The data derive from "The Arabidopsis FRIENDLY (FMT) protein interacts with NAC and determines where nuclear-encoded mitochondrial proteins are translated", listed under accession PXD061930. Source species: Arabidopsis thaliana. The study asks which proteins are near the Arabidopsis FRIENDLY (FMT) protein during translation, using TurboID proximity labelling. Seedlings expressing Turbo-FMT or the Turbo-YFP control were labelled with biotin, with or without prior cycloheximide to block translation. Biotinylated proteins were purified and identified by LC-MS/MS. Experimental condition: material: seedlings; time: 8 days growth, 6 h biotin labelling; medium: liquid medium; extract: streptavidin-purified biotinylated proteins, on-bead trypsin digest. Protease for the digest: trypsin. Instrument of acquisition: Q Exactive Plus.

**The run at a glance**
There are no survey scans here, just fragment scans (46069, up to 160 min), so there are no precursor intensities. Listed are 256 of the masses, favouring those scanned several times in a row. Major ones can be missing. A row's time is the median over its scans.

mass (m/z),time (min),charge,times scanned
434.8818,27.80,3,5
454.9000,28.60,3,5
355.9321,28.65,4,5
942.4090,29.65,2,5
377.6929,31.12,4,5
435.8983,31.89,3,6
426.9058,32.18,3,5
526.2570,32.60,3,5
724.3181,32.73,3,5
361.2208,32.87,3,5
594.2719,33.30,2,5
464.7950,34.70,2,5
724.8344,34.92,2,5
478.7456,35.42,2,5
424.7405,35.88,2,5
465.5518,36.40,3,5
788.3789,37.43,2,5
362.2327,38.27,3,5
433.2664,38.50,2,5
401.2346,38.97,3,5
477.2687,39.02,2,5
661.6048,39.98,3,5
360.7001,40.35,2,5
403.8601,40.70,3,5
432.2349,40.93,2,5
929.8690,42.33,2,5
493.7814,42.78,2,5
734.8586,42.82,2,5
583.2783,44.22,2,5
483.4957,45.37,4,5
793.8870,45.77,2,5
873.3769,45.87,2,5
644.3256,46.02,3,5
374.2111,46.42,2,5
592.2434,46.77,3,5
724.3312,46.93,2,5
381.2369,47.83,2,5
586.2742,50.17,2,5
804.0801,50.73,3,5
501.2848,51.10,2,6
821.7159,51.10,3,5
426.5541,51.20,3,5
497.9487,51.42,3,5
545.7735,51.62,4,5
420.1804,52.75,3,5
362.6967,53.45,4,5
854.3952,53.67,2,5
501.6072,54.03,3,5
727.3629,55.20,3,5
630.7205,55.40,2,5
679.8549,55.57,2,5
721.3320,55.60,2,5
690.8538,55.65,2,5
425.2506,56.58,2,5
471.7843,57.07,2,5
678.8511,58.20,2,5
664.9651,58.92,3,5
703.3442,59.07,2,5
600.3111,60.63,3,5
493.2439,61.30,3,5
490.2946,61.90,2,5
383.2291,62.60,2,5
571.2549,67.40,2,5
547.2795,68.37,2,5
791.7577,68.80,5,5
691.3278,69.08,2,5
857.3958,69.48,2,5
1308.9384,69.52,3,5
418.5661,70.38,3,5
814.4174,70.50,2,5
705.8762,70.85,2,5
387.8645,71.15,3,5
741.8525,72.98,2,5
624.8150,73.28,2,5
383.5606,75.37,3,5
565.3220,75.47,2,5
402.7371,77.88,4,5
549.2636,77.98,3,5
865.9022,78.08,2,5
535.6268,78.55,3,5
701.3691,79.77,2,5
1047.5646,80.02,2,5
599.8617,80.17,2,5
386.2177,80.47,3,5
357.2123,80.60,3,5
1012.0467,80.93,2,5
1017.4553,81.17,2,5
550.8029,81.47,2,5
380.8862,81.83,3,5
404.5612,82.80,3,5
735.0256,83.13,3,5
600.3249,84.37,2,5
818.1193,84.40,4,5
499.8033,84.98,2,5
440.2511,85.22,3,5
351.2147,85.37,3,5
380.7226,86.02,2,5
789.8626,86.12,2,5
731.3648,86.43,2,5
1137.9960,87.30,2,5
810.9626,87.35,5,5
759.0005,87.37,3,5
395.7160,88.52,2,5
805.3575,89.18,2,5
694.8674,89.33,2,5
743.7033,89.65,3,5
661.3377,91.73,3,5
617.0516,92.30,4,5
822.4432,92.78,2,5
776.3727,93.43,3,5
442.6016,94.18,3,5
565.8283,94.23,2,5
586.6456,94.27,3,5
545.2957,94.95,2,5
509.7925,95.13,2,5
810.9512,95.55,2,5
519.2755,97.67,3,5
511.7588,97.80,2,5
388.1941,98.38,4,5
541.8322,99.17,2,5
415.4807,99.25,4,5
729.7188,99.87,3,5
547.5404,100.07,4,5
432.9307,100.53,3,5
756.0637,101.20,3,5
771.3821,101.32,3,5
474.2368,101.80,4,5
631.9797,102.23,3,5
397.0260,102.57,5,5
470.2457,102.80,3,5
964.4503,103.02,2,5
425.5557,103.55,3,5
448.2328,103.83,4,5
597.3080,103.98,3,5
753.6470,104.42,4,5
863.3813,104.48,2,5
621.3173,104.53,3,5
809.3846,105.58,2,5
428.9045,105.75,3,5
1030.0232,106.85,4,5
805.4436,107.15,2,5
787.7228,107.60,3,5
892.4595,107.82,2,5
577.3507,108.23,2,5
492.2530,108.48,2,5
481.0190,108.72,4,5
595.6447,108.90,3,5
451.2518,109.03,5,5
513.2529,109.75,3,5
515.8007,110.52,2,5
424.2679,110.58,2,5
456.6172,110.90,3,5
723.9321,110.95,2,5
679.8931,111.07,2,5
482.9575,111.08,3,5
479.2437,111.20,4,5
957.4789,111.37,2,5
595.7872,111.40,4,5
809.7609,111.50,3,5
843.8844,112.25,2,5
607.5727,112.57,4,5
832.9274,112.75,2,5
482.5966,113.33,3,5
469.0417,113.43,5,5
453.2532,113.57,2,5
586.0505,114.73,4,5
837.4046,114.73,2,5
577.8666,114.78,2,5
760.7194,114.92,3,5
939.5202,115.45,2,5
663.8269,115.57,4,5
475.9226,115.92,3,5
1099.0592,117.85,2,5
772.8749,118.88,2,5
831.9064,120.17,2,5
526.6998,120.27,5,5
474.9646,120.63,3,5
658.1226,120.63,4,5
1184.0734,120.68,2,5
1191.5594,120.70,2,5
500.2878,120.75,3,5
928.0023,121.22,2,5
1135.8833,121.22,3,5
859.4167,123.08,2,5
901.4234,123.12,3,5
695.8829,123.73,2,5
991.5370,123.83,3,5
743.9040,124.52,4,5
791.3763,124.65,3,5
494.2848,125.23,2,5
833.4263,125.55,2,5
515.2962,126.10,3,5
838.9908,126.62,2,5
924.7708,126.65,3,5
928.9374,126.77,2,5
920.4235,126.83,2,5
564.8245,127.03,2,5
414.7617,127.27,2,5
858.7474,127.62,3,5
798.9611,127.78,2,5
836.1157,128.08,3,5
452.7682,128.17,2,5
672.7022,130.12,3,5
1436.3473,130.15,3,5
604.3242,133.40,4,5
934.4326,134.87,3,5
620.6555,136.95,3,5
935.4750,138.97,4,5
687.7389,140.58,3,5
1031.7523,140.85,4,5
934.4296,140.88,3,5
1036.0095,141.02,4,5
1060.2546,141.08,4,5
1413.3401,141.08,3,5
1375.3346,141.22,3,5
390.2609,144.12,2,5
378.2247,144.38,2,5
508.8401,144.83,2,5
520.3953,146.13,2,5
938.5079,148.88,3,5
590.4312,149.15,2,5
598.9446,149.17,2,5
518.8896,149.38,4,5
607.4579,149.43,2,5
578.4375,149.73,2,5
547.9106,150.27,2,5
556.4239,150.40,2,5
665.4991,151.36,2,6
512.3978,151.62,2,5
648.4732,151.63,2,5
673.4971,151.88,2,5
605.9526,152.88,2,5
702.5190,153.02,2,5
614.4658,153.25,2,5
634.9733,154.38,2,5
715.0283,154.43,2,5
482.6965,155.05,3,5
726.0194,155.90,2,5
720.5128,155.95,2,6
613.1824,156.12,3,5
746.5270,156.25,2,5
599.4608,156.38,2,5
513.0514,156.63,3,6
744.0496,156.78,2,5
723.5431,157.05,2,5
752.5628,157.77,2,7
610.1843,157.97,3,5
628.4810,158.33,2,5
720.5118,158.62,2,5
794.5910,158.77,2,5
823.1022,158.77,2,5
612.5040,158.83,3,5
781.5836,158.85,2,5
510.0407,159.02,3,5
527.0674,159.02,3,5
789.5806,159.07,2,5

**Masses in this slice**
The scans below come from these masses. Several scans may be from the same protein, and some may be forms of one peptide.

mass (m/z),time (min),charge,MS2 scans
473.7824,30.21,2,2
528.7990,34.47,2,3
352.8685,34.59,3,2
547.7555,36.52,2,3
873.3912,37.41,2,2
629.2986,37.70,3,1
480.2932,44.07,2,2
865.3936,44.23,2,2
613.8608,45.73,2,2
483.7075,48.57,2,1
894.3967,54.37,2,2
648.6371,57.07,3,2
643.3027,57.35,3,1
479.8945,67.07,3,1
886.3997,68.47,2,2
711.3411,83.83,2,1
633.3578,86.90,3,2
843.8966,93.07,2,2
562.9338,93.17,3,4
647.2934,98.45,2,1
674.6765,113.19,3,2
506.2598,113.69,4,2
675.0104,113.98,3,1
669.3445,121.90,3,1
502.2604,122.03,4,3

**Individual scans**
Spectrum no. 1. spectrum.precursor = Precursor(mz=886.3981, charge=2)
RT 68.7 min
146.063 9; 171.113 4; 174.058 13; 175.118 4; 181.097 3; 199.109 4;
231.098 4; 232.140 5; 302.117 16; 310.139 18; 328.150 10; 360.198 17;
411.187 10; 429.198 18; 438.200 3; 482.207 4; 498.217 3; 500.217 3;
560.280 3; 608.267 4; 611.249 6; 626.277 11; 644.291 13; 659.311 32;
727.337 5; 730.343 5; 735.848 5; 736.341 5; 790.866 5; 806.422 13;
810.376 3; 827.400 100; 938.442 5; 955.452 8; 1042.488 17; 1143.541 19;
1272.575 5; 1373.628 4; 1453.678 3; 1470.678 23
Peak annotations: y8 = 827.400, y6 = 659.311, y14 = 1470.678, y11 = 1143.541, internal-PTET = 429.198, internal-PTE-H2O = 310.139, y3 = 360.198, y10 = 1042.488, b2 = 302.117, b1 = 174.058, internal-PTETSQ = 644.291, internal-PTE = 328.150, a1 = 146.063, y9 = 955.452, b5-H2O = 611.249, y14 2+ = 735.848, y2 = 232.140, y15-H2O 2+ = 790.866, y7 = 730.343, y12 = 1272.575, y14-NH3 2+ = 727.337, y1 = 175.118, b4-H2O = 482.207, y13 = 1373.628, internal-TE = 231.098, internal-PT-CO = 171.113, internal-PT = 199.109, internal-PT-H2O = 181.097, b4 = 500.217, y8-NH3 = 810.376
Leading candidate: [Acetyl]-MQPTETSQPAPSDQGR, high

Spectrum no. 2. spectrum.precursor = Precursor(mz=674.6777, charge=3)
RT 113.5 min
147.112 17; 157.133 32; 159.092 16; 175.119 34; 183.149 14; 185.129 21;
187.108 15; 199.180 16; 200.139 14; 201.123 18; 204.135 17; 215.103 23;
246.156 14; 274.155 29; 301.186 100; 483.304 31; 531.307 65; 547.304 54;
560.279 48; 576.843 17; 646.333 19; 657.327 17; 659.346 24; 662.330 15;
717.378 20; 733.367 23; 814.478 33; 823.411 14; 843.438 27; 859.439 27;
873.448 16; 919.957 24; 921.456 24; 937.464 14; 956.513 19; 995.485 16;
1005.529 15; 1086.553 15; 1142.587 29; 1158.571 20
Peak annotations: y4 = 547.304, a2 = 157.133, y4-CH4SO = 483.304, b10 = 1142.587, y4 2+ = 274.155, b7 = 843.438, y6 = 733.367, b2 = 185.129, y1 = 147.112, y5 = 662.330, y8 = 937.464
Leading candidate: LAMIREELEGFADPM[Oxidation]RK, high

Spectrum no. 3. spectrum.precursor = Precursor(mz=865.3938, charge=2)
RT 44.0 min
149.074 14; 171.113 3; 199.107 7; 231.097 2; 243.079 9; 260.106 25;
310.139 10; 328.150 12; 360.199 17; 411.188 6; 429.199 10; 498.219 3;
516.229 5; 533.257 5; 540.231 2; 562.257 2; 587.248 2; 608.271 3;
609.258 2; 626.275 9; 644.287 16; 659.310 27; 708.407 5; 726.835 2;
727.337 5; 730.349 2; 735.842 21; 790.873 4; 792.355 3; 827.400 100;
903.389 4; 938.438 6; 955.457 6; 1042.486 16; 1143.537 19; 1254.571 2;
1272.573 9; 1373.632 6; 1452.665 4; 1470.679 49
Against scan 1, the neutral mass is about 42.01 Da lighter. The peaks in common include scan 1's y8, y9, y10, y11, y12, y13, y14 and y14 2+. Shifted by that mass: scan 1's b2 to 260.106.
Peak annotations: y8 = 827.400, y14 = 1470.679, y6 = 659.310, b2 = 260.106, y14 2+ = 735.842, y11 = 1143.537, y3 = 360.199, internal-PTETSQ = 644.287, y10 = 1042.486, internal-PTE = 328.150, internal-PTET = 429.199, internal-PTE-H2O = 310.139, b2-NH3 = 243.079, y12 = 1272.573, internal-PT = 199.107, y9 = 955.457, y13 = 1373.632, y9-NH3 = 938.438, y14-NH3 2+ = 727.337, internal-PTETS = 516.229, y15-H2O 2+ = 790.873, y14-H2O = 1452.665, b8 = 903.389, internal-PT-CO = 171.113, y5 = 562.257, b5 = 587.248, y14-H2O 2+ = 726.835, y7 = 730.349, y12-H2O = 1254.571, internal-TE = 231.097
Leading candidate: MQPTETSQPAPSDQGR, high

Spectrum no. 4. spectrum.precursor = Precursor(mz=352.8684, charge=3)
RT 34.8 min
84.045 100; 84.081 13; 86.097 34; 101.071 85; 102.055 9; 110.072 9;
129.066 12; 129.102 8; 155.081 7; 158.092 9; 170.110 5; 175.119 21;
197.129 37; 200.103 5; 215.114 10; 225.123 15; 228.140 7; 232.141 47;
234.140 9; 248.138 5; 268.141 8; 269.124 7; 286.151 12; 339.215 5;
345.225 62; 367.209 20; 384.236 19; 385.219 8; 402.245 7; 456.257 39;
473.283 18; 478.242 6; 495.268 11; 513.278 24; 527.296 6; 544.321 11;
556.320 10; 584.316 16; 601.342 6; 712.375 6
Peak annotations: imm. E-H2O = 84.045, imm. Q = 101.071, y3 = 345.225, y2 = 232.141, y4-NH3 = 456.257, imm. L/I = 86.097, b4 = 513.278, y1 = 175.119, b3-H2O = 367.209, internal-RVQ = 384.236, y4 = 473.283, b5 = 584.316, b2 = 286.151, y5 = 544.321, b4-H2O = 495.268, y2-NH3 = 215.114, a5 = 556.320, y1-NH3 = 158.092, a1 = 102.055, b2-H2O = 268.141, b3 = 385.219, b2-NH3 = 269.124, y5-NH3 = 527.296, b6 = 712.375, internal-QA = 200.103, b4-H2O 2+ = 248.138
Leading candidate: ERVQAQLGR, high

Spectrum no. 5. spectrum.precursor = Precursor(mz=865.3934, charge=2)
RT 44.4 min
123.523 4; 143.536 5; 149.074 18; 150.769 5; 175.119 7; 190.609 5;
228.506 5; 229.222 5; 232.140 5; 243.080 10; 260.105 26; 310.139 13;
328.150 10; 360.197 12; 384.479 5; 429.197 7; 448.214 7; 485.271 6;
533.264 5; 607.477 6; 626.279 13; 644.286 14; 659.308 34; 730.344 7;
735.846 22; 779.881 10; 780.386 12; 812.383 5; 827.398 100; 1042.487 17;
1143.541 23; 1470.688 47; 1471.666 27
Same precursor as scan 3 and at about the same time. The peaks in common include scan 3's y3, y6, y7, y8, y10, y11, y14 and y14 2+.
Peak annotations: y8 = 827.398, y14 = 1470.688, y6 = 659.308, b2 = 260.105, y11 = 1143.541, y14 2+ = 735.846, y10 = 1042.487, internal-PTETSQ = 644.286, internal-PTE-H2O = 310.139, y3 = 360.197, internal-PTE = 328.150, b2-NH3 = 243.080, internal-PTET = 429.197, y7 = 730.344, y1 = 175.119, y2 = 232.140
Leading candidate: MQPTETSQPAPSDQGR, high

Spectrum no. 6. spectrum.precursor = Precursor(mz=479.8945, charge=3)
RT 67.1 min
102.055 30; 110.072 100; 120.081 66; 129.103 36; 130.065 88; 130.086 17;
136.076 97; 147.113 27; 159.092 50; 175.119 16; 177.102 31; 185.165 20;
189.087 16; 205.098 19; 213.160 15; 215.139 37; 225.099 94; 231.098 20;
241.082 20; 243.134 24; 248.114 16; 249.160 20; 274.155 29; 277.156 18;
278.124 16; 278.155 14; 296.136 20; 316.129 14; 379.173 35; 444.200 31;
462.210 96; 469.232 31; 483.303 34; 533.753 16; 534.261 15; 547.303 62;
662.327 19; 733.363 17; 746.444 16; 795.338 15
Against scan 2, this peptide measures about 584.35 Da lighter. Recurring here: scan 2's y1, y4, y4 2+, y5 and y6.
Peak annotations: imm. F = 120.081, y4 = 547.303, y1-H2O = 129.103, y4-CH4SO = 483.303, y8 2+ = 469.232, a1 = 102.055, y4 2+ = 274.155, y1 = 147.113, b2-H2O = 241.082, a2 = 231.098, y5 = 662.327, y6 = 733.363, y1-NH3 = 130.086, y9 2+ = 533.753
Leading candidate: EELEGFADPM[Oxidation]RK, high

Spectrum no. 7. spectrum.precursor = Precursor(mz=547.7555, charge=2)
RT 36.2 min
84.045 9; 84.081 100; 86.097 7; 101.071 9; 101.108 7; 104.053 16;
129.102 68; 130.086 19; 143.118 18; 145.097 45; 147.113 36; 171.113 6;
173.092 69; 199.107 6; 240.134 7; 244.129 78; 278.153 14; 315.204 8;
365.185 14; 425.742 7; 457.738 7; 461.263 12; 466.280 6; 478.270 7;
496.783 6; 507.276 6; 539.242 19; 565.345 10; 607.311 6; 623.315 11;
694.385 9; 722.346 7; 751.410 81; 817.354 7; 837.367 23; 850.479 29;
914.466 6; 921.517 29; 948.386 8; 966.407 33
Peak annotations: imm. K-NH3 = 84.081, y1-H2O = 129.102, y1 = 147.113, y8 = 966.407, y7 = 837.367, y1-NH3 = 130.086, p-NH3 2+ = 539.242, imm. M = 104.053, y3 = 365.185, y2 = 278.153, imm. E-H2O = 84.045, b2-H2O = 240.134, b7 = 817.354, a1 = 101.108, y4 = 478.270, imm. L/I = 86.097, y6 = 722.346, y5 = 607.311
Leading candidate: KEDDELSMK, high
Likely co-fragmented peptide: TAAVGEVYRK, charge 2, m/z 547.30; its peaks: b2 = 173.092, b3 = 244.129, y3 = 466.280, y4 = 565.345, y5 = 694.385, y6 = 751.410, y7 = 850.479, y8 = 921.517

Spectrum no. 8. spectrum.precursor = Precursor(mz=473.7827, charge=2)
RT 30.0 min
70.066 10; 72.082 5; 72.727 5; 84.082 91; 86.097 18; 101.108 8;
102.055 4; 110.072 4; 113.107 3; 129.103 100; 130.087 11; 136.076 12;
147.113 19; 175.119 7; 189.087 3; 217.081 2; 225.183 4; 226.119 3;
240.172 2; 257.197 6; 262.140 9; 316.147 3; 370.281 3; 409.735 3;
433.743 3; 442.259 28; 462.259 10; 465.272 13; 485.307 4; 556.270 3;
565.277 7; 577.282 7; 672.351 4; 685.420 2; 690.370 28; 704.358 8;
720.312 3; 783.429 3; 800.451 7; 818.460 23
Peak annotations: y1-H2O = 129.103, imm. K-NH3 = 84.082, y6 = 690.370, y7 = 818.460, y1 = 147.113, imm. L/I = 86.097, p-NH3 2+ = 465.272, y1-NH3 = 130.087, y4 = 462.259, y2 = 262.140, a1 = 101.108, b7 = 800.451, y5 = 577.282, b2 = 257.197, y6-H2O = 672.351, b4 = 485.307, b7-NH3 = 783.429, b3 = 370.281, y7 2+ = 409.735, b2-NH3 = 240.172, b6 = 685.420
Leading candidate: KKIDSLDK, high

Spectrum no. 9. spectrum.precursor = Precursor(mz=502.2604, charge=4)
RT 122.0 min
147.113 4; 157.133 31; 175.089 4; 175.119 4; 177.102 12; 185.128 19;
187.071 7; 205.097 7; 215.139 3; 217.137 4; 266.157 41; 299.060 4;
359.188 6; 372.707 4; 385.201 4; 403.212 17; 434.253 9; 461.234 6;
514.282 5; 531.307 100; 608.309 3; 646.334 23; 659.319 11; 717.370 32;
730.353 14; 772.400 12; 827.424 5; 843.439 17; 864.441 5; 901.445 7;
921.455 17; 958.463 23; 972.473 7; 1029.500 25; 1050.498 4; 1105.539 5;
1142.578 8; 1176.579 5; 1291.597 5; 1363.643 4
Against scan 2, the neutral mass is about 16.00 Da lighter. Shared peaks include that scan's b2, b7, b10 and y1. Moved by the same mass, divided by the ion's charge: scan 2's y4 to 531.307, y4 2+ to 266.157, y5 to 646.334, y6 to 717.370, y8 to 921.455.
Peak annotations: y4 = 531.307, y4 2+ = 266.157, y6 = 717.370, a2 = 157.133, y5 = 646.334, b2 = 185.128, y8 = 921.455, b7 = 843.439, internal-GF-CO = 177.102, y3 = 434.253, b10 = 1142.578, internal-EG = 187.071, internal-GF = 205.097, y8 2+ = 461.234, y6 2+ = 359.188, y7 = 864.441, y4-NH3 = 514.282, internal-PMR = 385.201, y1 = 147.113, y9 = 1050.498
Leading candidate: LAMIREELEGFADPMRK, high

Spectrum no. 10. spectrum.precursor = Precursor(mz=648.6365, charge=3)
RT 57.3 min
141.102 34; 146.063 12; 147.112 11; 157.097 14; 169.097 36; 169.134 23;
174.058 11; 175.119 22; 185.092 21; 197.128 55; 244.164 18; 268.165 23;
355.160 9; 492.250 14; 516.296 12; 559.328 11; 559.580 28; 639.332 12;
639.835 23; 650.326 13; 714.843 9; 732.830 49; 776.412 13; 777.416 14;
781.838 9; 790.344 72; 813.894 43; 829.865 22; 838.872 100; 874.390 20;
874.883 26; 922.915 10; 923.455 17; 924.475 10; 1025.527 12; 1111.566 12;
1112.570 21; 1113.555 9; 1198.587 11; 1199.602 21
Peak annotations: y15 2+ = 813.894, y1 = 175.119, y9 2+ = 492.250, y12 2+ = 650.326, y4 = 516.296, y10 = 1111.566, y11 = 1198.587, y13 2+ = 714.843
Leading candidate: [Acetyl]-M[Oxidation]QPTETSQPAPSDQGRR, high

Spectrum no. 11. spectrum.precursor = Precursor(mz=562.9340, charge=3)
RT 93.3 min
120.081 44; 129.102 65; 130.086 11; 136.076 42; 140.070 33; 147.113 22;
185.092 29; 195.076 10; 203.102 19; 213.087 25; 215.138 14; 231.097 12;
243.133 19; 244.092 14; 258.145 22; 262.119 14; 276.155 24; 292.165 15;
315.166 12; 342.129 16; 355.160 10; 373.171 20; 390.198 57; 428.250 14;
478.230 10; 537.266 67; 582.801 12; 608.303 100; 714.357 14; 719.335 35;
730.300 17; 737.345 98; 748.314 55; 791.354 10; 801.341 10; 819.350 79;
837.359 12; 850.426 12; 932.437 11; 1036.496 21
Peak annotations: y5 = 608.303, y6 = 737.345, b7-H2O = 819.350, y4 = 537.266, y1-H2O = 129.102, y3 = 390.198, b6-H2O = 748.314, imm. F = 120.081, imm. Y = 136.076, y6-H2O = 719.335, b2-H2O = 213.087, y2 = 276.155, y1 = 147.113, y2-H2O = 258.145, y9 = 1036.496, y3-NH3 = 373.171, a2 = 203.102, internal-LE = 243.133, b3-H2O = 342.129, internal-YK = 292.165, internal-LE-CO = 215.138, internal-KDAL = 428.250, internal-NE = 244.092, internal-FN = 262.119, b2 = 231.097, b7 = 837.359, y7 = 850.426, internal-KDA = 315.166, y10 2+ = 582.801, b8-H2O = 932.437, y1-NH3 = 130.086, internal-YKDA = 478.230
Leading candidate: ETEYKDALEAFNEK, high

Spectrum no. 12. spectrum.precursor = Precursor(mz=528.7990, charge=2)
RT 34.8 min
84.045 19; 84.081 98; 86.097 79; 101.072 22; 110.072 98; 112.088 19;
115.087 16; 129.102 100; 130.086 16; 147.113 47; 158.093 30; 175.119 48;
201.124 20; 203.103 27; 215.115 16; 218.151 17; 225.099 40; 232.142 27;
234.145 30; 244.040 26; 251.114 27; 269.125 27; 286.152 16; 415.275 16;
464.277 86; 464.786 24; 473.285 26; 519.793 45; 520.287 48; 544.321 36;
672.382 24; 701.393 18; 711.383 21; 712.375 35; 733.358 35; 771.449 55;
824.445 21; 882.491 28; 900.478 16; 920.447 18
The same neutral mass as scan 4, at another charge and at about the same time. The peaks in common include that scan's b2, b6, y1, y2, y4 and y5.
Peak annotations: y8 2+ = 464.277, imm. L/I = 86.097, y7 = 771.449, y1 = 175.119, p-NH3 2+ = 520.287, p-H2O 2+ = 519.793, y5 = 544.321, b6 = 712.375, y1-NH3 = 158.093, b8 = 882.491, b2-NH3 = 269.125, y2 = 232.142, y4 = 473.285, y6 = 672.382, imm. Q = 101.072, imm. R-NH3 = 112.088, imm. E-H2O = 84.045, b2 = 286.152, y2-NH3 = 215.115
Leading candidate: ERVQAQLGR, high

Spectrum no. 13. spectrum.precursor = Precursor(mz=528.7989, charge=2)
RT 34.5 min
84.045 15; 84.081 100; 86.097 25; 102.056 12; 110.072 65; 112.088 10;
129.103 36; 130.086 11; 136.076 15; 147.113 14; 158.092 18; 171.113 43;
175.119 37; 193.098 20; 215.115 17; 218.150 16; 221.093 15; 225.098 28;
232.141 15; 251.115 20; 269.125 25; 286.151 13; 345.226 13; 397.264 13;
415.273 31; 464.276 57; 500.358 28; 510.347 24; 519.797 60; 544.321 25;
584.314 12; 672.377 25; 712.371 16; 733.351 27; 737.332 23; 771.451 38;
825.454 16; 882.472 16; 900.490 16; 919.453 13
Same neutral mass as scan 4, in a different charge state and at about the same time. Shared peaks include that scan's b2, b5, b6, y1, y2, y3 and y5.
Peak annotations: p-H2O 2+ = 519.797, y8 2+ = 464.276, internal-LG = 171.113, y7 = 771.451, y1 = 175.119, b2-NH3 = 269.125, y5 = 544.321, imm. L/I = 86.097, y6 = 672.377, y1-NH3 = 158.092, y2-NH3 = 215.115, b6 = 712.371, b8 = 882.472, b7 = 825.454, y2 = 232.141, imm. E-H2O = 84.045, b2 = 286.151, y3 = 345.226, a1 = 102.056, b5 = 584.314, imm. R-NH3 = 112.088
Leading candidate: ERVQAQLGR, high

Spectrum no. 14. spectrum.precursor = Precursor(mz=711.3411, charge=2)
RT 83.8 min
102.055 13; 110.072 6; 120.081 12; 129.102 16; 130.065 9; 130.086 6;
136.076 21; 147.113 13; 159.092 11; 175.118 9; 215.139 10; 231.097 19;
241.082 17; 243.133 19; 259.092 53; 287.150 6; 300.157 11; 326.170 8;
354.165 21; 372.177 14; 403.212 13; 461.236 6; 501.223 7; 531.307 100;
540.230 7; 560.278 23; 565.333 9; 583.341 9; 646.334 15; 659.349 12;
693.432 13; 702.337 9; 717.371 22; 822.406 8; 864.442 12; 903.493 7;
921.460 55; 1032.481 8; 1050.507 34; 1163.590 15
Compared with scan 6, this peptide measures about 15.99 Da lighter. Shared peaks include scan 6's y1. Moved by the same mass, divided by the ion's charge: that scan's y4 to 531.307, y5 to 646.334, y6 to 717.371, y8 2+ to 461.236.
Peak annotations: y4 = 531.307, y8 = 921.460, b2 = 259.092, y9 = 1050.507, y6 = 717.371, b3-H2O = 354.165, internal-EL = 243.133, a2 = 231.097, b2-H2O = 241.082, y1-H2O = 129.102, y5 = 646.334, y10 = 1163.590, b3 = 372.177, a1 = 102.055, y1 = 147.113, imm. F = 120.081, y7 = 864.442, internal-LEG = 300.157, internal-EL-CO = 215.139, p-H2O 2+ = 702.337, b5-H2O = 540.230, b4 = 501.223, y1-NH3 = 130.086, y8 2+ = 461.236
Leading candidate: EELEGFADPMRK, high

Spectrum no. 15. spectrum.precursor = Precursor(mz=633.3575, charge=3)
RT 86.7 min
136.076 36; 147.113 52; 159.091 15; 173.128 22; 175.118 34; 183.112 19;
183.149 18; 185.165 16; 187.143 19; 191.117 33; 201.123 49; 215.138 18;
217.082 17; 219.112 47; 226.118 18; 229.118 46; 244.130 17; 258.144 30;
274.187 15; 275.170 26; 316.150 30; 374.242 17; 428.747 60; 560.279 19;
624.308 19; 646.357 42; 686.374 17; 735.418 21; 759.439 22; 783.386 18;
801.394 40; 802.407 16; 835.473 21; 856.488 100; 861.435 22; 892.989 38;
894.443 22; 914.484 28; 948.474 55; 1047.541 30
Peak annotations: y8 = 856.488, y8 2+ = 428.747, y1 = 147.113, a2 = 201.123, b2 = 229.118, y6 = 646.357, b7 = 801.394, y16 2+ = 892.989, y2-NH3 = 258.144, b3 = 316.150, b8 = 914.484, y2 = 275.170, y7 = 759.439, y15 2+ = 835.473, y13 2+ = 735.418, b7-H2O = 783.386, y3 = 374.242, internal-DK = 244.130
Leading candidate: IDSLDKELKPLGNTVQK, high

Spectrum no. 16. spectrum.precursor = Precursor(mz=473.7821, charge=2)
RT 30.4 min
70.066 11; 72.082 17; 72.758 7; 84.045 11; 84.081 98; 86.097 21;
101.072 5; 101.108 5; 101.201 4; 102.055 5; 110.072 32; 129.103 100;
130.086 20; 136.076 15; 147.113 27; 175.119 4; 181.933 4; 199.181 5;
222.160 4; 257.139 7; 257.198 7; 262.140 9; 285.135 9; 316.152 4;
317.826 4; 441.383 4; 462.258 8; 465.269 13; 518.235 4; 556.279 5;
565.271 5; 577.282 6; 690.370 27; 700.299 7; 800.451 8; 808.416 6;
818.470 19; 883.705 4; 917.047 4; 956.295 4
Same precursor as scan 8 and at about the same time. The peaks in common include that scan's b2, b7, y1, y2, y4, y5, y6 and y7.
Peak annotations: y1-H2O = 129.103, imm. K-NH3 = 84.081, y1 = 147.113, y6 = 690.370, imm. L/I = 86.097, y1-NH3 = 130.086, y7 = 818.470, p-NH3 2+ = 465.269, y2 = 262.140, y4 = 462.258, b7 = 800.451, b2 = 257.198, y5 = 577.282, a1 = 101.108, internal-IDS = 316.152
Leading candidate: KKIDSLDK, high

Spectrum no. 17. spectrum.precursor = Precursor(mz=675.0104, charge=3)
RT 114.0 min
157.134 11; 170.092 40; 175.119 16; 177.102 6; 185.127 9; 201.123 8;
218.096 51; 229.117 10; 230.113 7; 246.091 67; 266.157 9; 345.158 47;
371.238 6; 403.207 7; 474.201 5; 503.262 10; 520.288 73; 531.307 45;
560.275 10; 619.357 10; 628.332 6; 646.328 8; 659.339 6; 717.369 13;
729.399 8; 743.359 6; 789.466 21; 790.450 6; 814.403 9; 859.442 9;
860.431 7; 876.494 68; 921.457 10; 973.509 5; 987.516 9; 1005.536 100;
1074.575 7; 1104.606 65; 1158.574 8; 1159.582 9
Peak annotations: y4 = 531.307, y6 = 717.369, a2 = 157.134, y8 = 921.457, b10 iso1 = 1159.582, b7 = 859.442, y4 2+ = 266.157, b2 = 185.127, y5 = 646.328, b10 = 1158.574, y5-H2O = 628.332
Leading candidate: LAM[Oxidation]IREELEGFADPMRK via the M+1 peak, fairly high

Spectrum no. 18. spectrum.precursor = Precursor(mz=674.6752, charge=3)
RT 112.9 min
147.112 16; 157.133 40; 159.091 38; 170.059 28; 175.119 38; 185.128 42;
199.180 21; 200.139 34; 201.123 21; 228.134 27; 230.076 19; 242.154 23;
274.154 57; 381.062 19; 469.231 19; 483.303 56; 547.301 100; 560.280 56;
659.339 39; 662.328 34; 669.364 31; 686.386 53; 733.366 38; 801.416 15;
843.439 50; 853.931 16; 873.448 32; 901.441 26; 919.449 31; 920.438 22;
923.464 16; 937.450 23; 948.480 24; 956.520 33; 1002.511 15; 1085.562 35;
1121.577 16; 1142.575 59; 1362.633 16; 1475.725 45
The same precursor as scan 2. The peaks in common include scan 2's b7, b10, y1, y4, y4 2+, y5, y6 and y8.
Peak annotations: y4 = 547.301, b10 = 1142.575, y4 2+ = 274.154, y4-CH4SO = 483.303, b7 = 843.439, b13 = 1475.725, b2 = 185.128, a2 = 157.133, y6 = 733.366, b9 = 1085.562, y5 = 662.328, b8 = 956.520, y6-CH4SO = 669.364, y15 2+ = 919.449, y8 = 937.450, y4-CH4SO 2+ = 242.154, y8-NH3 = 920.438, y8 2+ = 469.231, y1 = 147.112, y14 2+ = 853.931
Leading candidate: LAMIREELEGFADPM[Oxidation]RK, high

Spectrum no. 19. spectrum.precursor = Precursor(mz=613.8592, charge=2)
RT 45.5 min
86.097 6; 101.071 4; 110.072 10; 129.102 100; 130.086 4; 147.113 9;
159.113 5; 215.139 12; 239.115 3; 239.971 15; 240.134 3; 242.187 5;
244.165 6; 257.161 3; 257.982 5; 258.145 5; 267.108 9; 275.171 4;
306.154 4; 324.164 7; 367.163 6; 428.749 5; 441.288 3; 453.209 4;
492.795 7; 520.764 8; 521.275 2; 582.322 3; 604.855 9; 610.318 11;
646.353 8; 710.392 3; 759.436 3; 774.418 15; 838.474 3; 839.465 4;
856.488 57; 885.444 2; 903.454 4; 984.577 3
Compared with scan 15, this peptide measures about 671.35 Da lighter. Recurring here: that scan's y1, y2, y6, y7, y8 and y8 2+.
Peak annotations: y1-H2O = 129.102, y8 = 856.488, a2 = 215.139, y1 = 147.113, p-H2O 2+ = 604.855, y6 = 646.353, y9 2+ = 492.795, imm. L/I = 86.097, y2-NH3 = 258.145, y8 2+ = 428.749, y2 = 275.171, y8-NH3 = 839.465, imm. Q = 101.071, y1-NH3 = 130.086, y2-H2O = 257.161, internal-PLGNTV = 582.322, y9 = 984.577, y8-H2O = 838.474, y7 = 759.436
Leading candidate: ELKPLGNTVQK, high

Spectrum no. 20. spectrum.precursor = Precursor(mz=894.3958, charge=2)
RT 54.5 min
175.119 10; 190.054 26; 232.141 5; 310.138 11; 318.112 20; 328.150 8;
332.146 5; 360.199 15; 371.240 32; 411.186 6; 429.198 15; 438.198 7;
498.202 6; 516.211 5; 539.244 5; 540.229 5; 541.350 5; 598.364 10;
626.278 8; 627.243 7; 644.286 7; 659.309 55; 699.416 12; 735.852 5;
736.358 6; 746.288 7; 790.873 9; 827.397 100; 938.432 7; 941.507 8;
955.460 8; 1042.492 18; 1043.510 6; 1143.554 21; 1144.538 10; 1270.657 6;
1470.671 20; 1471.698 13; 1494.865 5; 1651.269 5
Relative to scan 1, the neutral mass is about 16.00 Da heavier. The peaks in common include that scan's y3, y6, y8, y9, y10, y11, y14 and y14 2+. Moved by the same mass: scan 1's b1 to 190.054, b2 to 318.112, b4 to 516.211.
Peak annotations: y8 = 827.397, y6 = 659.309, b1 = 190.054, y11 = 1143.554, y14 = 1470.671, b2 = 318.112, y10 = 1042.492, y3 = 360.199, internal-PTET = 429.198, internal-PTE-H2O = 310.138, y1 = 175.119, y15-H2O 2+ = 790.873, internal-PTE = 328.150, y9 = 955.460, b5-H2O = 627.243, y9-NH3 = 938.432, internal-PTETSQ = 644.286, b4-H2O = 498.202, y14 2+ iso1 = 736.358, y14 2+ = 735.852, internal-TET = 332.146, y2 = 232.141, b4 = 516.211
Leading candidate: [Acetyl]-M[Oxidation]QPTETSQPAPSDQGR, high

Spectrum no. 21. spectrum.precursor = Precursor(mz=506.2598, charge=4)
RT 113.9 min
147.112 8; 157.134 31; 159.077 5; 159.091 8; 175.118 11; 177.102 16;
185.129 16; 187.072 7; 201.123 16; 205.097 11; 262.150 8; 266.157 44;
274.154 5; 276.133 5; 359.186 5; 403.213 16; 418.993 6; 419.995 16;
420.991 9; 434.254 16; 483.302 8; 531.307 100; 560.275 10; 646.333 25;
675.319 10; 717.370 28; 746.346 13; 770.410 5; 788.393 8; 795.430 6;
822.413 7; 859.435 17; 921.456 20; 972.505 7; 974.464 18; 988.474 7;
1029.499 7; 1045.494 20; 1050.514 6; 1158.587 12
Against scan 9, this peptide measures about 16.00 Da heavier. Shared peaks include that scan's y3, y4, y4 2+, y5, y6, y6 2+, y8 and y9. Moved by the same mass: scan 9's b7 to 859.435, b10 to 1158.587.
Peak annotations: y4 = 531.307, y4 2+ = 266.157, a2 = 157.134, y6 = 717.370, y5 = 646.333, y8 = 921.456, b7 = 859.435, b2 = 185.129, internal-GF-CO = 177.102, y3 = 434.254, b10 = 1158.587, internal-GF = 205.097, y1 = 147.112, b8 = 972.505, internal-EG = 187.072, b7-CH4SO = 795.430, y9 = 1050.514, internal-EG-CO = 159.077, y6 2+ = 359.186, internal-GFA = 276.133
Leading candidate: LAM[Oxidation]IREELEGFADPMRK, high

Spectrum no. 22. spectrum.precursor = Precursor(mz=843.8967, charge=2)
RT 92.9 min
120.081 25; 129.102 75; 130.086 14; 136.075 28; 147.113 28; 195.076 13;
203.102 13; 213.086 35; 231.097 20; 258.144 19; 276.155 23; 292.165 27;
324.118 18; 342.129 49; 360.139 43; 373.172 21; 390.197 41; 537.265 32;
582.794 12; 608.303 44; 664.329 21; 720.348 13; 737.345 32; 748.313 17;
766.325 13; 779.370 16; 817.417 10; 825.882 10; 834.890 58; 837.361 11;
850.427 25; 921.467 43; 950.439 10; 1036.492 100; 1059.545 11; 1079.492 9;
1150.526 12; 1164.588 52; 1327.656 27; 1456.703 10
Same neutral mass as scan 11, in a different charge state and at about the same time. Shared peaks include scan 11's y2, y3, y4, y5, y6, y7, y9 and y10 2+.
Peak annotations: y9 = 1036.492, y1-H2O = 129.102, p-H2O 2+ = 834.890, y10 = 1164.588, b3-H2O = 342.129, y5 = 608.303, y8 = 921.467, b3 = 360.139, y3 = 390.197, b2-H2O = 213.086, y6 = 737.345, y4 = 537.265, imm. Y = 136.075, y1 = 147.113, internal-YK = 292.165, y11 = 1327.656, imm. F = 120.081, y7 = 850.427, y2 = 276.155, y3-NH3 = 373.172, y11 2+ = 664.329, b2 = 231.097, y2-H2O = 258.144, b6-H2O = 748.313, y13 2+ = 779.370, y1-NH3 = 130.086, b6 = 766.325, a2 = 203.102, b10 = 1150.526, y10 2+ = 582.794, b7 = 837.361, y12 = 1456.703, b8 = 950.439, b9 = 1079.492
Leading candidate: ETEYKDALEAFNEK, high

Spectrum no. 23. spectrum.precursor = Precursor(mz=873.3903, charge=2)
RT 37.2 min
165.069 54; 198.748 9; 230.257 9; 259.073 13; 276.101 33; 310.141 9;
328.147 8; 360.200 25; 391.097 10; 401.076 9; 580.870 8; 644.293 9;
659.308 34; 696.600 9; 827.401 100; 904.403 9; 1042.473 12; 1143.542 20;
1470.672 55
Compared with scan 3, the neutral mass is about 15.99 Da heavier. The peaks in common include that scan's y3, y6, y8, y10, y11 and y14. Moved by the same mass: scan 3's b2 to 276.101.
Peak annotations: y8 = 827.401, y14 = 1470.672, y6 = 659.308, b2 = 276.101, y3 = 360.200, y11 = 1143.542, b2-NH3 = 259.073, y10 = 1042.473, internal-PTE-H2O = 310.141, internal-PTE = 328.147
Leading candidate: M[Oxidation]QPTETSQPAPSDQGR, fairly high

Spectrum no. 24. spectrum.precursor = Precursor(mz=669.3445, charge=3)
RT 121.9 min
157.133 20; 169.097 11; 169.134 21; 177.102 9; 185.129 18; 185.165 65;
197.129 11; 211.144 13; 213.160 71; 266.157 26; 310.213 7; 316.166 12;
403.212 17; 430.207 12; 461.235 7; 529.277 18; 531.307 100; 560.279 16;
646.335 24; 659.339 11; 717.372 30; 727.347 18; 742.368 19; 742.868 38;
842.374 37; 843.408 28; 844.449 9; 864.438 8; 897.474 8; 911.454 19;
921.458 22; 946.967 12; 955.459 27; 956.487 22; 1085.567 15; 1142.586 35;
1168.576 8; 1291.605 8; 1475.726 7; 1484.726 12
Same neutral mass as scan 9, at another charge and at about the same time. Shared peaks include scan 9's b10, y4, y4 2+, y5, y6, y7, y8 and y8 2+.
Peak annotations: y4 = 531.307, b10 = 1142.586, y6 = 717.372, b15-H2O 2+ = 843.408, y4 2+ = 266.157, y5 = 646.335, y8 = 921.458, a2 = 157.133, y15 2+ = 911.454, b2 = 185.129, b9 = 1085.567, b3 = 316.166, y16 2+ = 946.967, y7 = 864.438, y8 2+ = 461.235, b13 = 1475.726
Leading candidate: LAMIREELEGFADPMRK, high

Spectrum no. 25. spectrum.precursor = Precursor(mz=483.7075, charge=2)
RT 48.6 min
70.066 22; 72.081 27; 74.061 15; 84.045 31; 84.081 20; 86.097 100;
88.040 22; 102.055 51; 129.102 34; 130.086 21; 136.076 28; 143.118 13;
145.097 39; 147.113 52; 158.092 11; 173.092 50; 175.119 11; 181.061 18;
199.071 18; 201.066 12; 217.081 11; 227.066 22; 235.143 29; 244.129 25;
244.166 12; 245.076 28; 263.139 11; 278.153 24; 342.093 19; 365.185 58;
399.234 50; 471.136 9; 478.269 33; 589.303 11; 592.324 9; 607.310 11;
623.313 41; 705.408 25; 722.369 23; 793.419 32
Relative to scan 7, the neutral mass is about 128.10 Da lighter. Shared peaks include scan 7's y1, y2, y3, y4 and y5.
Peak annotations: imm. L/I = 86.097, y3 = 365.185, y1 = 147.113, a1 = 102.055, y1-H2O = 129.102, y4 = 478.269, imm. E-H2O = 84.045, b2 = 245.076, y2 = 278.153, imm. D = 88.040, b2-H2O = 227.066, y1-NH3 = 130.086, imm. K-NH3 = 84.081, b3-H2O = 342.093, a2 = 217.081, y5-H2O = 589.303, y5 = 607.310, b4-H2O = 471.136
Leading candidate: EDDELSMK, high

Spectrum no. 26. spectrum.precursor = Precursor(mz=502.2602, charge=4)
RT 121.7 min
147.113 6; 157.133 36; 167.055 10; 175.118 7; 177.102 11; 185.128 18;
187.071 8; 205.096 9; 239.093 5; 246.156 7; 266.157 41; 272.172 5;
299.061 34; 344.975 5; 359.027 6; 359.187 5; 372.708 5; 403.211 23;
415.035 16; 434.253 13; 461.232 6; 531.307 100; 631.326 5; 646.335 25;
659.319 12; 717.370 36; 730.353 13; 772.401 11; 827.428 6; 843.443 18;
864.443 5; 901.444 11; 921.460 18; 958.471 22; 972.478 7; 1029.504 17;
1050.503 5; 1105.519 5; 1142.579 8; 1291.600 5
The same neutral mass as scan 24, at another charge and at about the same time. Shared peaks include scan 24's b10, y4, y4 2+, y5, y6, y7, y8 and y8 2+.
Peak annotations: y4 = 531.307, y4 2+ = 266.157, y6 = 717.370, a2 = 157.133, y5 = 646.335, b2 = 185.128, y8 = 921.460, b7 = 843.443, y3 = 434.253, internal-GF-CO = 177.102, internal-GF = 205.096, b10 = 1142.579, internal-EG = 187.071, y8 2+ = 461.232, y1 = 147.113, y6 2+ = 359.187, y9 = 1050.503, y7 = 864.443
Leading candidate: LAMIREELEGFADPMRK, high

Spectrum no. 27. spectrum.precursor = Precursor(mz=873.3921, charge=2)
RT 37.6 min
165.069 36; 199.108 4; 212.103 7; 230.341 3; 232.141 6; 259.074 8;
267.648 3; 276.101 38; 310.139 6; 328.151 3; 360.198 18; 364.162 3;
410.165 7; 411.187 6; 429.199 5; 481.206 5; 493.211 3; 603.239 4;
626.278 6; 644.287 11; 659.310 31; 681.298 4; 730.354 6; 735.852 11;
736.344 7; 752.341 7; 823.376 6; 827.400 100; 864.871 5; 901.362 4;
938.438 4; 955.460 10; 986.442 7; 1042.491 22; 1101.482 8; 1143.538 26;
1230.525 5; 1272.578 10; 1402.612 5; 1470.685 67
The same precursor as scan 23 and at about the same time. Recurring here: scan 23's b2, y3, y6, y8, y10, y11 and y14.
Peak annotations: y8 = 827.400, y14 = 1470.685, b2 = 276.101, y6 = 659.310, y11 = 1143.538, y10 = 1042.491, y3 = 360.198, internal-PTETSQ = 644.287, y14 2+ = 735.852, y12 = 1272.578, y9 = 955.460, b2-NH3 = 259.074, b2-CH4SO = 212.103, y7 = 730.354, internal-PTE-H2O = 310.139, y2 = 232.141, p-NH3 2+ = 864.871, internal-PTET = 429.199, y9-NH3 = 938.438, b8-H2O = 901.362, internal-PT = 199.108, b5 = 603.239, internal-PTE = 328.151
Leading candidate: M[Oxidation]QPTETSQPAPSDQGR, high

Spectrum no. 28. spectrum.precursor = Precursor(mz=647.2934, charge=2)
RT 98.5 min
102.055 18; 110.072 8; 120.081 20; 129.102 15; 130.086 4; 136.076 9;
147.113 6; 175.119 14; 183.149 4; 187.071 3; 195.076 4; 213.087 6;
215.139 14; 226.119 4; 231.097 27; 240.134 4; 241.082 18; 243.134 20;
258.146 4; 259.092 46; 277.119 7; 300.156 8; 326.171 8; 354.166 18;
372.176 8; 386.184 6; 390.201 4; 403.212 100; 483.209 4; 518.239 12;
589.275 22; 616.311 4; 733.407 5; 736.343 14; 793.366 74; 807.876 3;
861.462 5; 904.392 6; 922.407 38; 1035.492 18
Against scan 14, this peptide measures about 128.10 Da lighter. Shared peaks include that scan's b2 and b3. Moved by the same mass: scan 14's y4 to 403.212 (y3 here), y5 to 518.239 (y4 here), y6 to 589.275 (y5 here), y7 to 736.343 (y6 here), y8 to 793.366 (y7 here).
Peak annotations: y3 = 403.212, y7 = 793.366, b2 = 259.092, y8 = 922.407, a2 = 231.097, y5 = 589.275, internal-EL = 243.134, imm. F = 120.081, a1 = 102.055, b3-H2O = 354.166, b2-H2O = 241.082, y9 = 1035.492, internal-EL-CO = 215.139, y1 = 175.119, y6 = 736.343, y4 = 518.239, internal-LEG = 300.156, b3 = 372.176, y8-H2O = 904.392, y3-NH3 = 386.184, internal-DP = 213.087, b4-H2O = 483.209, internal-EG = 187.071
Leading candidate: EELEGFADPMR, high

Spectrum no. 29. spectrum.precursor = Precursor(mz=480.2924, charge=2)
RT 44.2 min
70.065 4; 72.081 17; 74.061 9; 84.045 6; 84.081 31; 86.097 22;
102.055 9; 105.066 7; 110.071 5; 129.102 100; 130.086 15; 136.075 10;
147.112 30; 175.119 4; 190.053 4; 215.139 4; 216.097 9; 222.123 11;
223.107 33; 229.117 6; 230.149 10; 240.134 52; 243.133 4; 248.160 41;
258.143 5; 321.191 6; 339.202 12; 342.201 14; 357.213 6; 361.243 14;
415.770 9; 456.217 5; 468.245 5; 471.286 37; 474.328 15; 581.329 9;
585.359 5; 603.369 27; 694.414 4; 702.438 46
Peak annotations: y1-H2O = 129.102, b2-H2O = 240.134, y6 = 702.438, y2 = 248.160, p-H2O 2+ = 471.286, imm. K-NH3 = 84.081, y1 = 147.112, y5 = 603.369, imm. L/I = 86.097, imm. V = 72.081, y4 = 474.328, y1-NH3 = 130.086, y3 = 361.243, internal-VEL = 342.201, b3-H2O = 339.202, a2 = 230.149, a1 = 102.055, imm. T = 74.061, y7 2+ = 415.770, b5-H2O = 581.329, imm. E-H2O = 84.045, internal-VE = 229.117, b3 = 357.213, b2 = 258.143, b4-H2O = 468.245, y5-H2O = 585.359, internal-IT = 215.139, b6-H2O = 694.414, internal-EL = 243.133
Leading candidate: EKVELITK, high

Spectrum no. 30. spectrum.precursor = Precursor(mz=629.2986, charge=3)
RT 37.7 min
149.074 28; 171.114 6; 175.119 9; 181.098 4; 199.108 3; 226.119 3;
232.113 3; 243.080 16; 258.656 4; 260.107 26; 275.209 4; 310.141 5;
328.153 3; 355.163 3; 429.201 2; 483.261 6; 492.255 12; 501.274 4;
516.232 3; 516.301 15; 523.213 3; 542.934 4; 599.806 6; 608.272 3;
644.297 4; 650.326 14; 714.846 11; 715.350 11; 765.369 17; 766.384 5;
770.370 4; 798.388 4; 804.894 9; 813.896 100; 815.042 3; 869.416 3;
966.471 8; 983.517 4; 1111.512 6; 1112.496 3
Against scan 3, this peptide measures about 156.10 Da heavier. Recurring here: scan 3's b2. Shifted by that mass, divided by the ion's charge: that scan's y3 to 516.301 (y4 here), y14 2+ to 813.896 (y15 2+ here).
Peak annotations: y15 2+ = 813.896, b2 = 260.107, y14 2+ = 765.369, b2-NH3 = 243.080, y4 = 516.301, y12 2+ = 650.326, y9 2+ = 492.255, y13 2+ iso1 = 715.350, y13 2+ = 714.846, y1 = 175.119, y15-H2O 2+ = 804.894, y9-NH3 = 966.471, internal-PT-CO = 171.114, y11 2+ = 599.806, internal-PTE-H2O = 310.141, y15 3+ = 542.934, y7-NH3 = 798.388, y4 2+ = 258.656, internal-PT-H2O = 181.098, internal-PTETS = 516.232, internal-PT = 199.108, internal-PTE = 328.153, a2 = 232.113, internal-QP = 226.119, internal-PTET = 429.201
Leading candidate: MQPTETSQPAPSDQGRR, high

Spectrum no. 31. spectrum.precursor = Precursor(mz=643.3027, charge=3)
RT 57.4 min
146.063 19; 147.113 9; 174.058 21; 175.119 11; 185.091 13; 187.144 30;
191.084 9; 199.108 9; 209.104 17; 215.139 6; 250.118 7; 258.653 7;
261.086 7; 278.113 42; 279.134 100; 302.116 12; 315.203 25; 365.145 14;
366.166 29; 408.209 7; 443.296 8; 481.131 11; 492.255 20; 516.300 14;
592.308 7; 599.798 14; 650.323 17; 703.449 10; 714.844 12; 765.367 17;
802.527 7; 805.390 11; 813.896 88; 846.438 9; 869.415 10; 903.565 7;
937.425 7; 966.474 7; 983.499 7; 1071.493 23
Against scan 10, the neutral mass is about 16.00 Da lighter. The peaks in common include that scan's y1, y4, y9 2+, y12 2+, y13 2+ and y15 2+.
Peak annotations: y15 2+ = 813.896, b1 = 174.058, y9 2+ = 492.255, a1 = 146.063, y12 2+ = 650.323, y14 2+ = 765.367, y4 = 516.300, y11 2+ = 599.798, internal-PS = 185.091, b2 = 302.116, y13 2+ = 714.844, y1 = 175.119, y8-NH3 = 869.415, internal-PT = 199.108, y7 2+ = 408.209, y9-NH3 = 966.474, y9 = 983.499, y4 2+ = 258.653
Leading candidate: [Acetyl]-MQPTETSQPAPSDQGRR, high

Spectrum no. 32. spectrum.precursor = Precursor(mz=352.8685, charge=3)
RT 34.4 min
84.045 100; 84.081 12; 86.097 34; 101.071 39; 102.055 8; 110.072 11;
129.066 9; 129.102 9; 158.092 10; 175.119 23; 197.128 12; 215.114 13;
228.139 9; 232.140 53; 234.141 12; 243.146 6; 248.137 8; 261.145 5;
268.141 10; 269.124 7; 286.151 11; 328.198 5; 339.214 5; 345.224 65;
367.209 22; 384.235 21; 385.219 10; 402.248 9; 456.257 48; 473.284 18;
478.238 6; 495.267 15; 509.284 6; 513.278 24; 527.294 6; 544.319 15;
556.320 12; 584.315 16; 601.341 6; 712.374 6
The same neutral mass as scan 12, in a different charge state and at about the same time. The peaks in common include that scan's b2, b6, y1, y2, y4 and y5.
Peak annotations: imm. E-H2O = 84.045, y3 = 345.224, y2 = 232.140, y4-NH3 = 456.257, imm. Q = 101.071, imm. L/I = 86.097, b4 = 513.278, y1 = 175.119, b3-H2O = 367.209, internal-RVQ = 384.235, y4 = 473.284, b5 = 584.315, b4-H2O = 495.267, y5 = 544.319, y2-NH3 = 215.114, a5 = 556.320, b2 = 286.151, y1-NH3 = 158.092, b2-H2O = 268.141, b3 = 385.219, b4-H2O 2+ = 248.137, a1 = 102.055, b2-NH3 = 269.124, b6 = 712.374, y5-NH3 = 527.294, y3-NH3 = 328.198
Leading candidate: ERVQAQLGR, high

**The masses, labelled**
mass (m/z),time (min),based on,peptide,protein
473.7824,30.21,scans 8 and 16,KKIDSLDK,"1,4-alpha-glucan branching enzyme (A0A7G2F5C1)"
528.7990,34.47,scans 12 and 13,ERVQAQLGR,"1,4-alpha-glucan branching enzyme (A0A7G2F5C1)"
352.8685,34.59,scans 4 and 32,ERVQAQLGR,"1,4-alpha-glucan branching enzyme (A0A7G2F5C1)"
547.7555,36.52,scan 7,KEDDELSMK,"1,4-alpha-glucan branching enzyme (A0A7G2F5C1)"
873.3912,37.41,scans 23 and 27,M[Oxidation]QPTETSQPAPSDQGR,"a variant or close relative of 1,4-alpha-glucan branching enzyme (A0A7G2F5C1)"
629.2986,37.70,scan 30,MQPTETSQPAPSDQGRR,"a variant or close relative of 1,4-alpha-glucan branching enzyme (A0A7G2F5C1)"
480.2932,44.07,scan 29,EKVELITK,"1,4-alpha-glucan branching enzyme (A0A7G2F5C1)"
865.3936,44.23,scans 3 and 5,MQPTETSQPAPSDQGR,"a variant or close relative of 1,4-alpha-glucan branching enzyme (A0A7G2F5C1)"
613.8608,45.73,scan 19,ELKPLGNTVQK,"1,4-alpha-glucan branching enzyme (A0A7G2F5C1)"
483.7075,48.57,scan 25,EDDELSMK,"1,4-alpha-glucan branching enzyme (A0A7G2F5C1)"
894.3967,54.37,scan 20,[Acetyl]-M[Oxidation]QPTETSQPAPSDQGR,"a variant or close relative of 1,4-alpha-glucan branching enzyme (A0A7G2F5C1)"
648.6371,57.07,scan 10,[Acetyl]-M[Oxidation]QPTETSQPAPSDQGRR,"a variant or close relative of 1,4-alpha-glucan branching enzyme (A0A7G2F5C1)"
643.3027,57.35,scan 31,[Acetyl]-MQPTETSQPAPSDQGRR,"a variant or close relative of 1,4-alpha-glucan branching enzyme (A0A7G2F5C1)"
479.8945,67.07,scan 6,EELEGFADPM[Oxidation]RK,"1,4-alpha-glucan branching enzyme (A0A7G2F5C1)"
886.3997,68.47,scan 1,[Acetyl]-MQPTETSQPAPSDQGR,"a variant or close relative of 1,4-alpha-glucan branching enzyme (A0A7G2F5C1)"
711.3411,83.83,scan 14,EELEGFADPMRK,"1,4-alpha-glucan branching enzyme (A0A7G2F5C1)"
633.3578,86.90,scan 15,IDSLDKELKPLGNTVQK,"1,4-alpha-glucan branching enzyme (A0A7G2F5C1)"
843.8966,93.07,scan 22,ETEYKDALEAFNEK,"1,4-alpha-glucan branching enzyme (A0A7G2F5C1)"
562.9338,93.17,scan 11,ETEYKDALEAFNEK,"1,4-alpha-glucan branching enzyme (A0A7G2F5C1)"
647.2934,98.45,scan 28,EELEGFADPMR,"1,4-alpha-glucan branching enzyme (A0A7G2F5C1)"
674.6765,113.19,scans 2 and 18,LAMIREELEGFADPM[Oxidation]RK,"1,4-alpha-glucan branching enzyme (A0A7G2F5C1)"
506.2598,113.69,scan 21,LAM[Oxidation]IREELEGFADPMRK,"1,4-alpha-glucan branching enzyme (A0A7G2F5C1)"
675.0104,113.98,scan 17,LAM[Oxidation]IREELEGFADPMRK via the M+1 peak,"1,4-alpha-glucan branching enzyme (A0A7G2F5C1)"
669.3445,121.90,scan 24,LAMIREELEGFADPMRK,"1,4-alpha-glucan branching enzyme (A0A7G2F5C1)"
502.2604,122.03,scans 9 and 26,LAMIREELEGFADPMRK,"1,4-alpha-glucan branching enzyme (A0A7G2F5C1)"

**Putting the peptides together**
- Scans 1, 2, 3, 4, 5, 6, 7, 8, 9, 10, 11, 12, 13, 14, 15, 16, 17, 18, 19, 20, 21, 22, 23, 24, 25, 26, 27, 28, 29, 30, 31 and 32: 13 peptides of 1,4-alpha-glucan branching enzyme (AT9943_LOCUS18239, A0A7G2F5C1) or of its close relatives.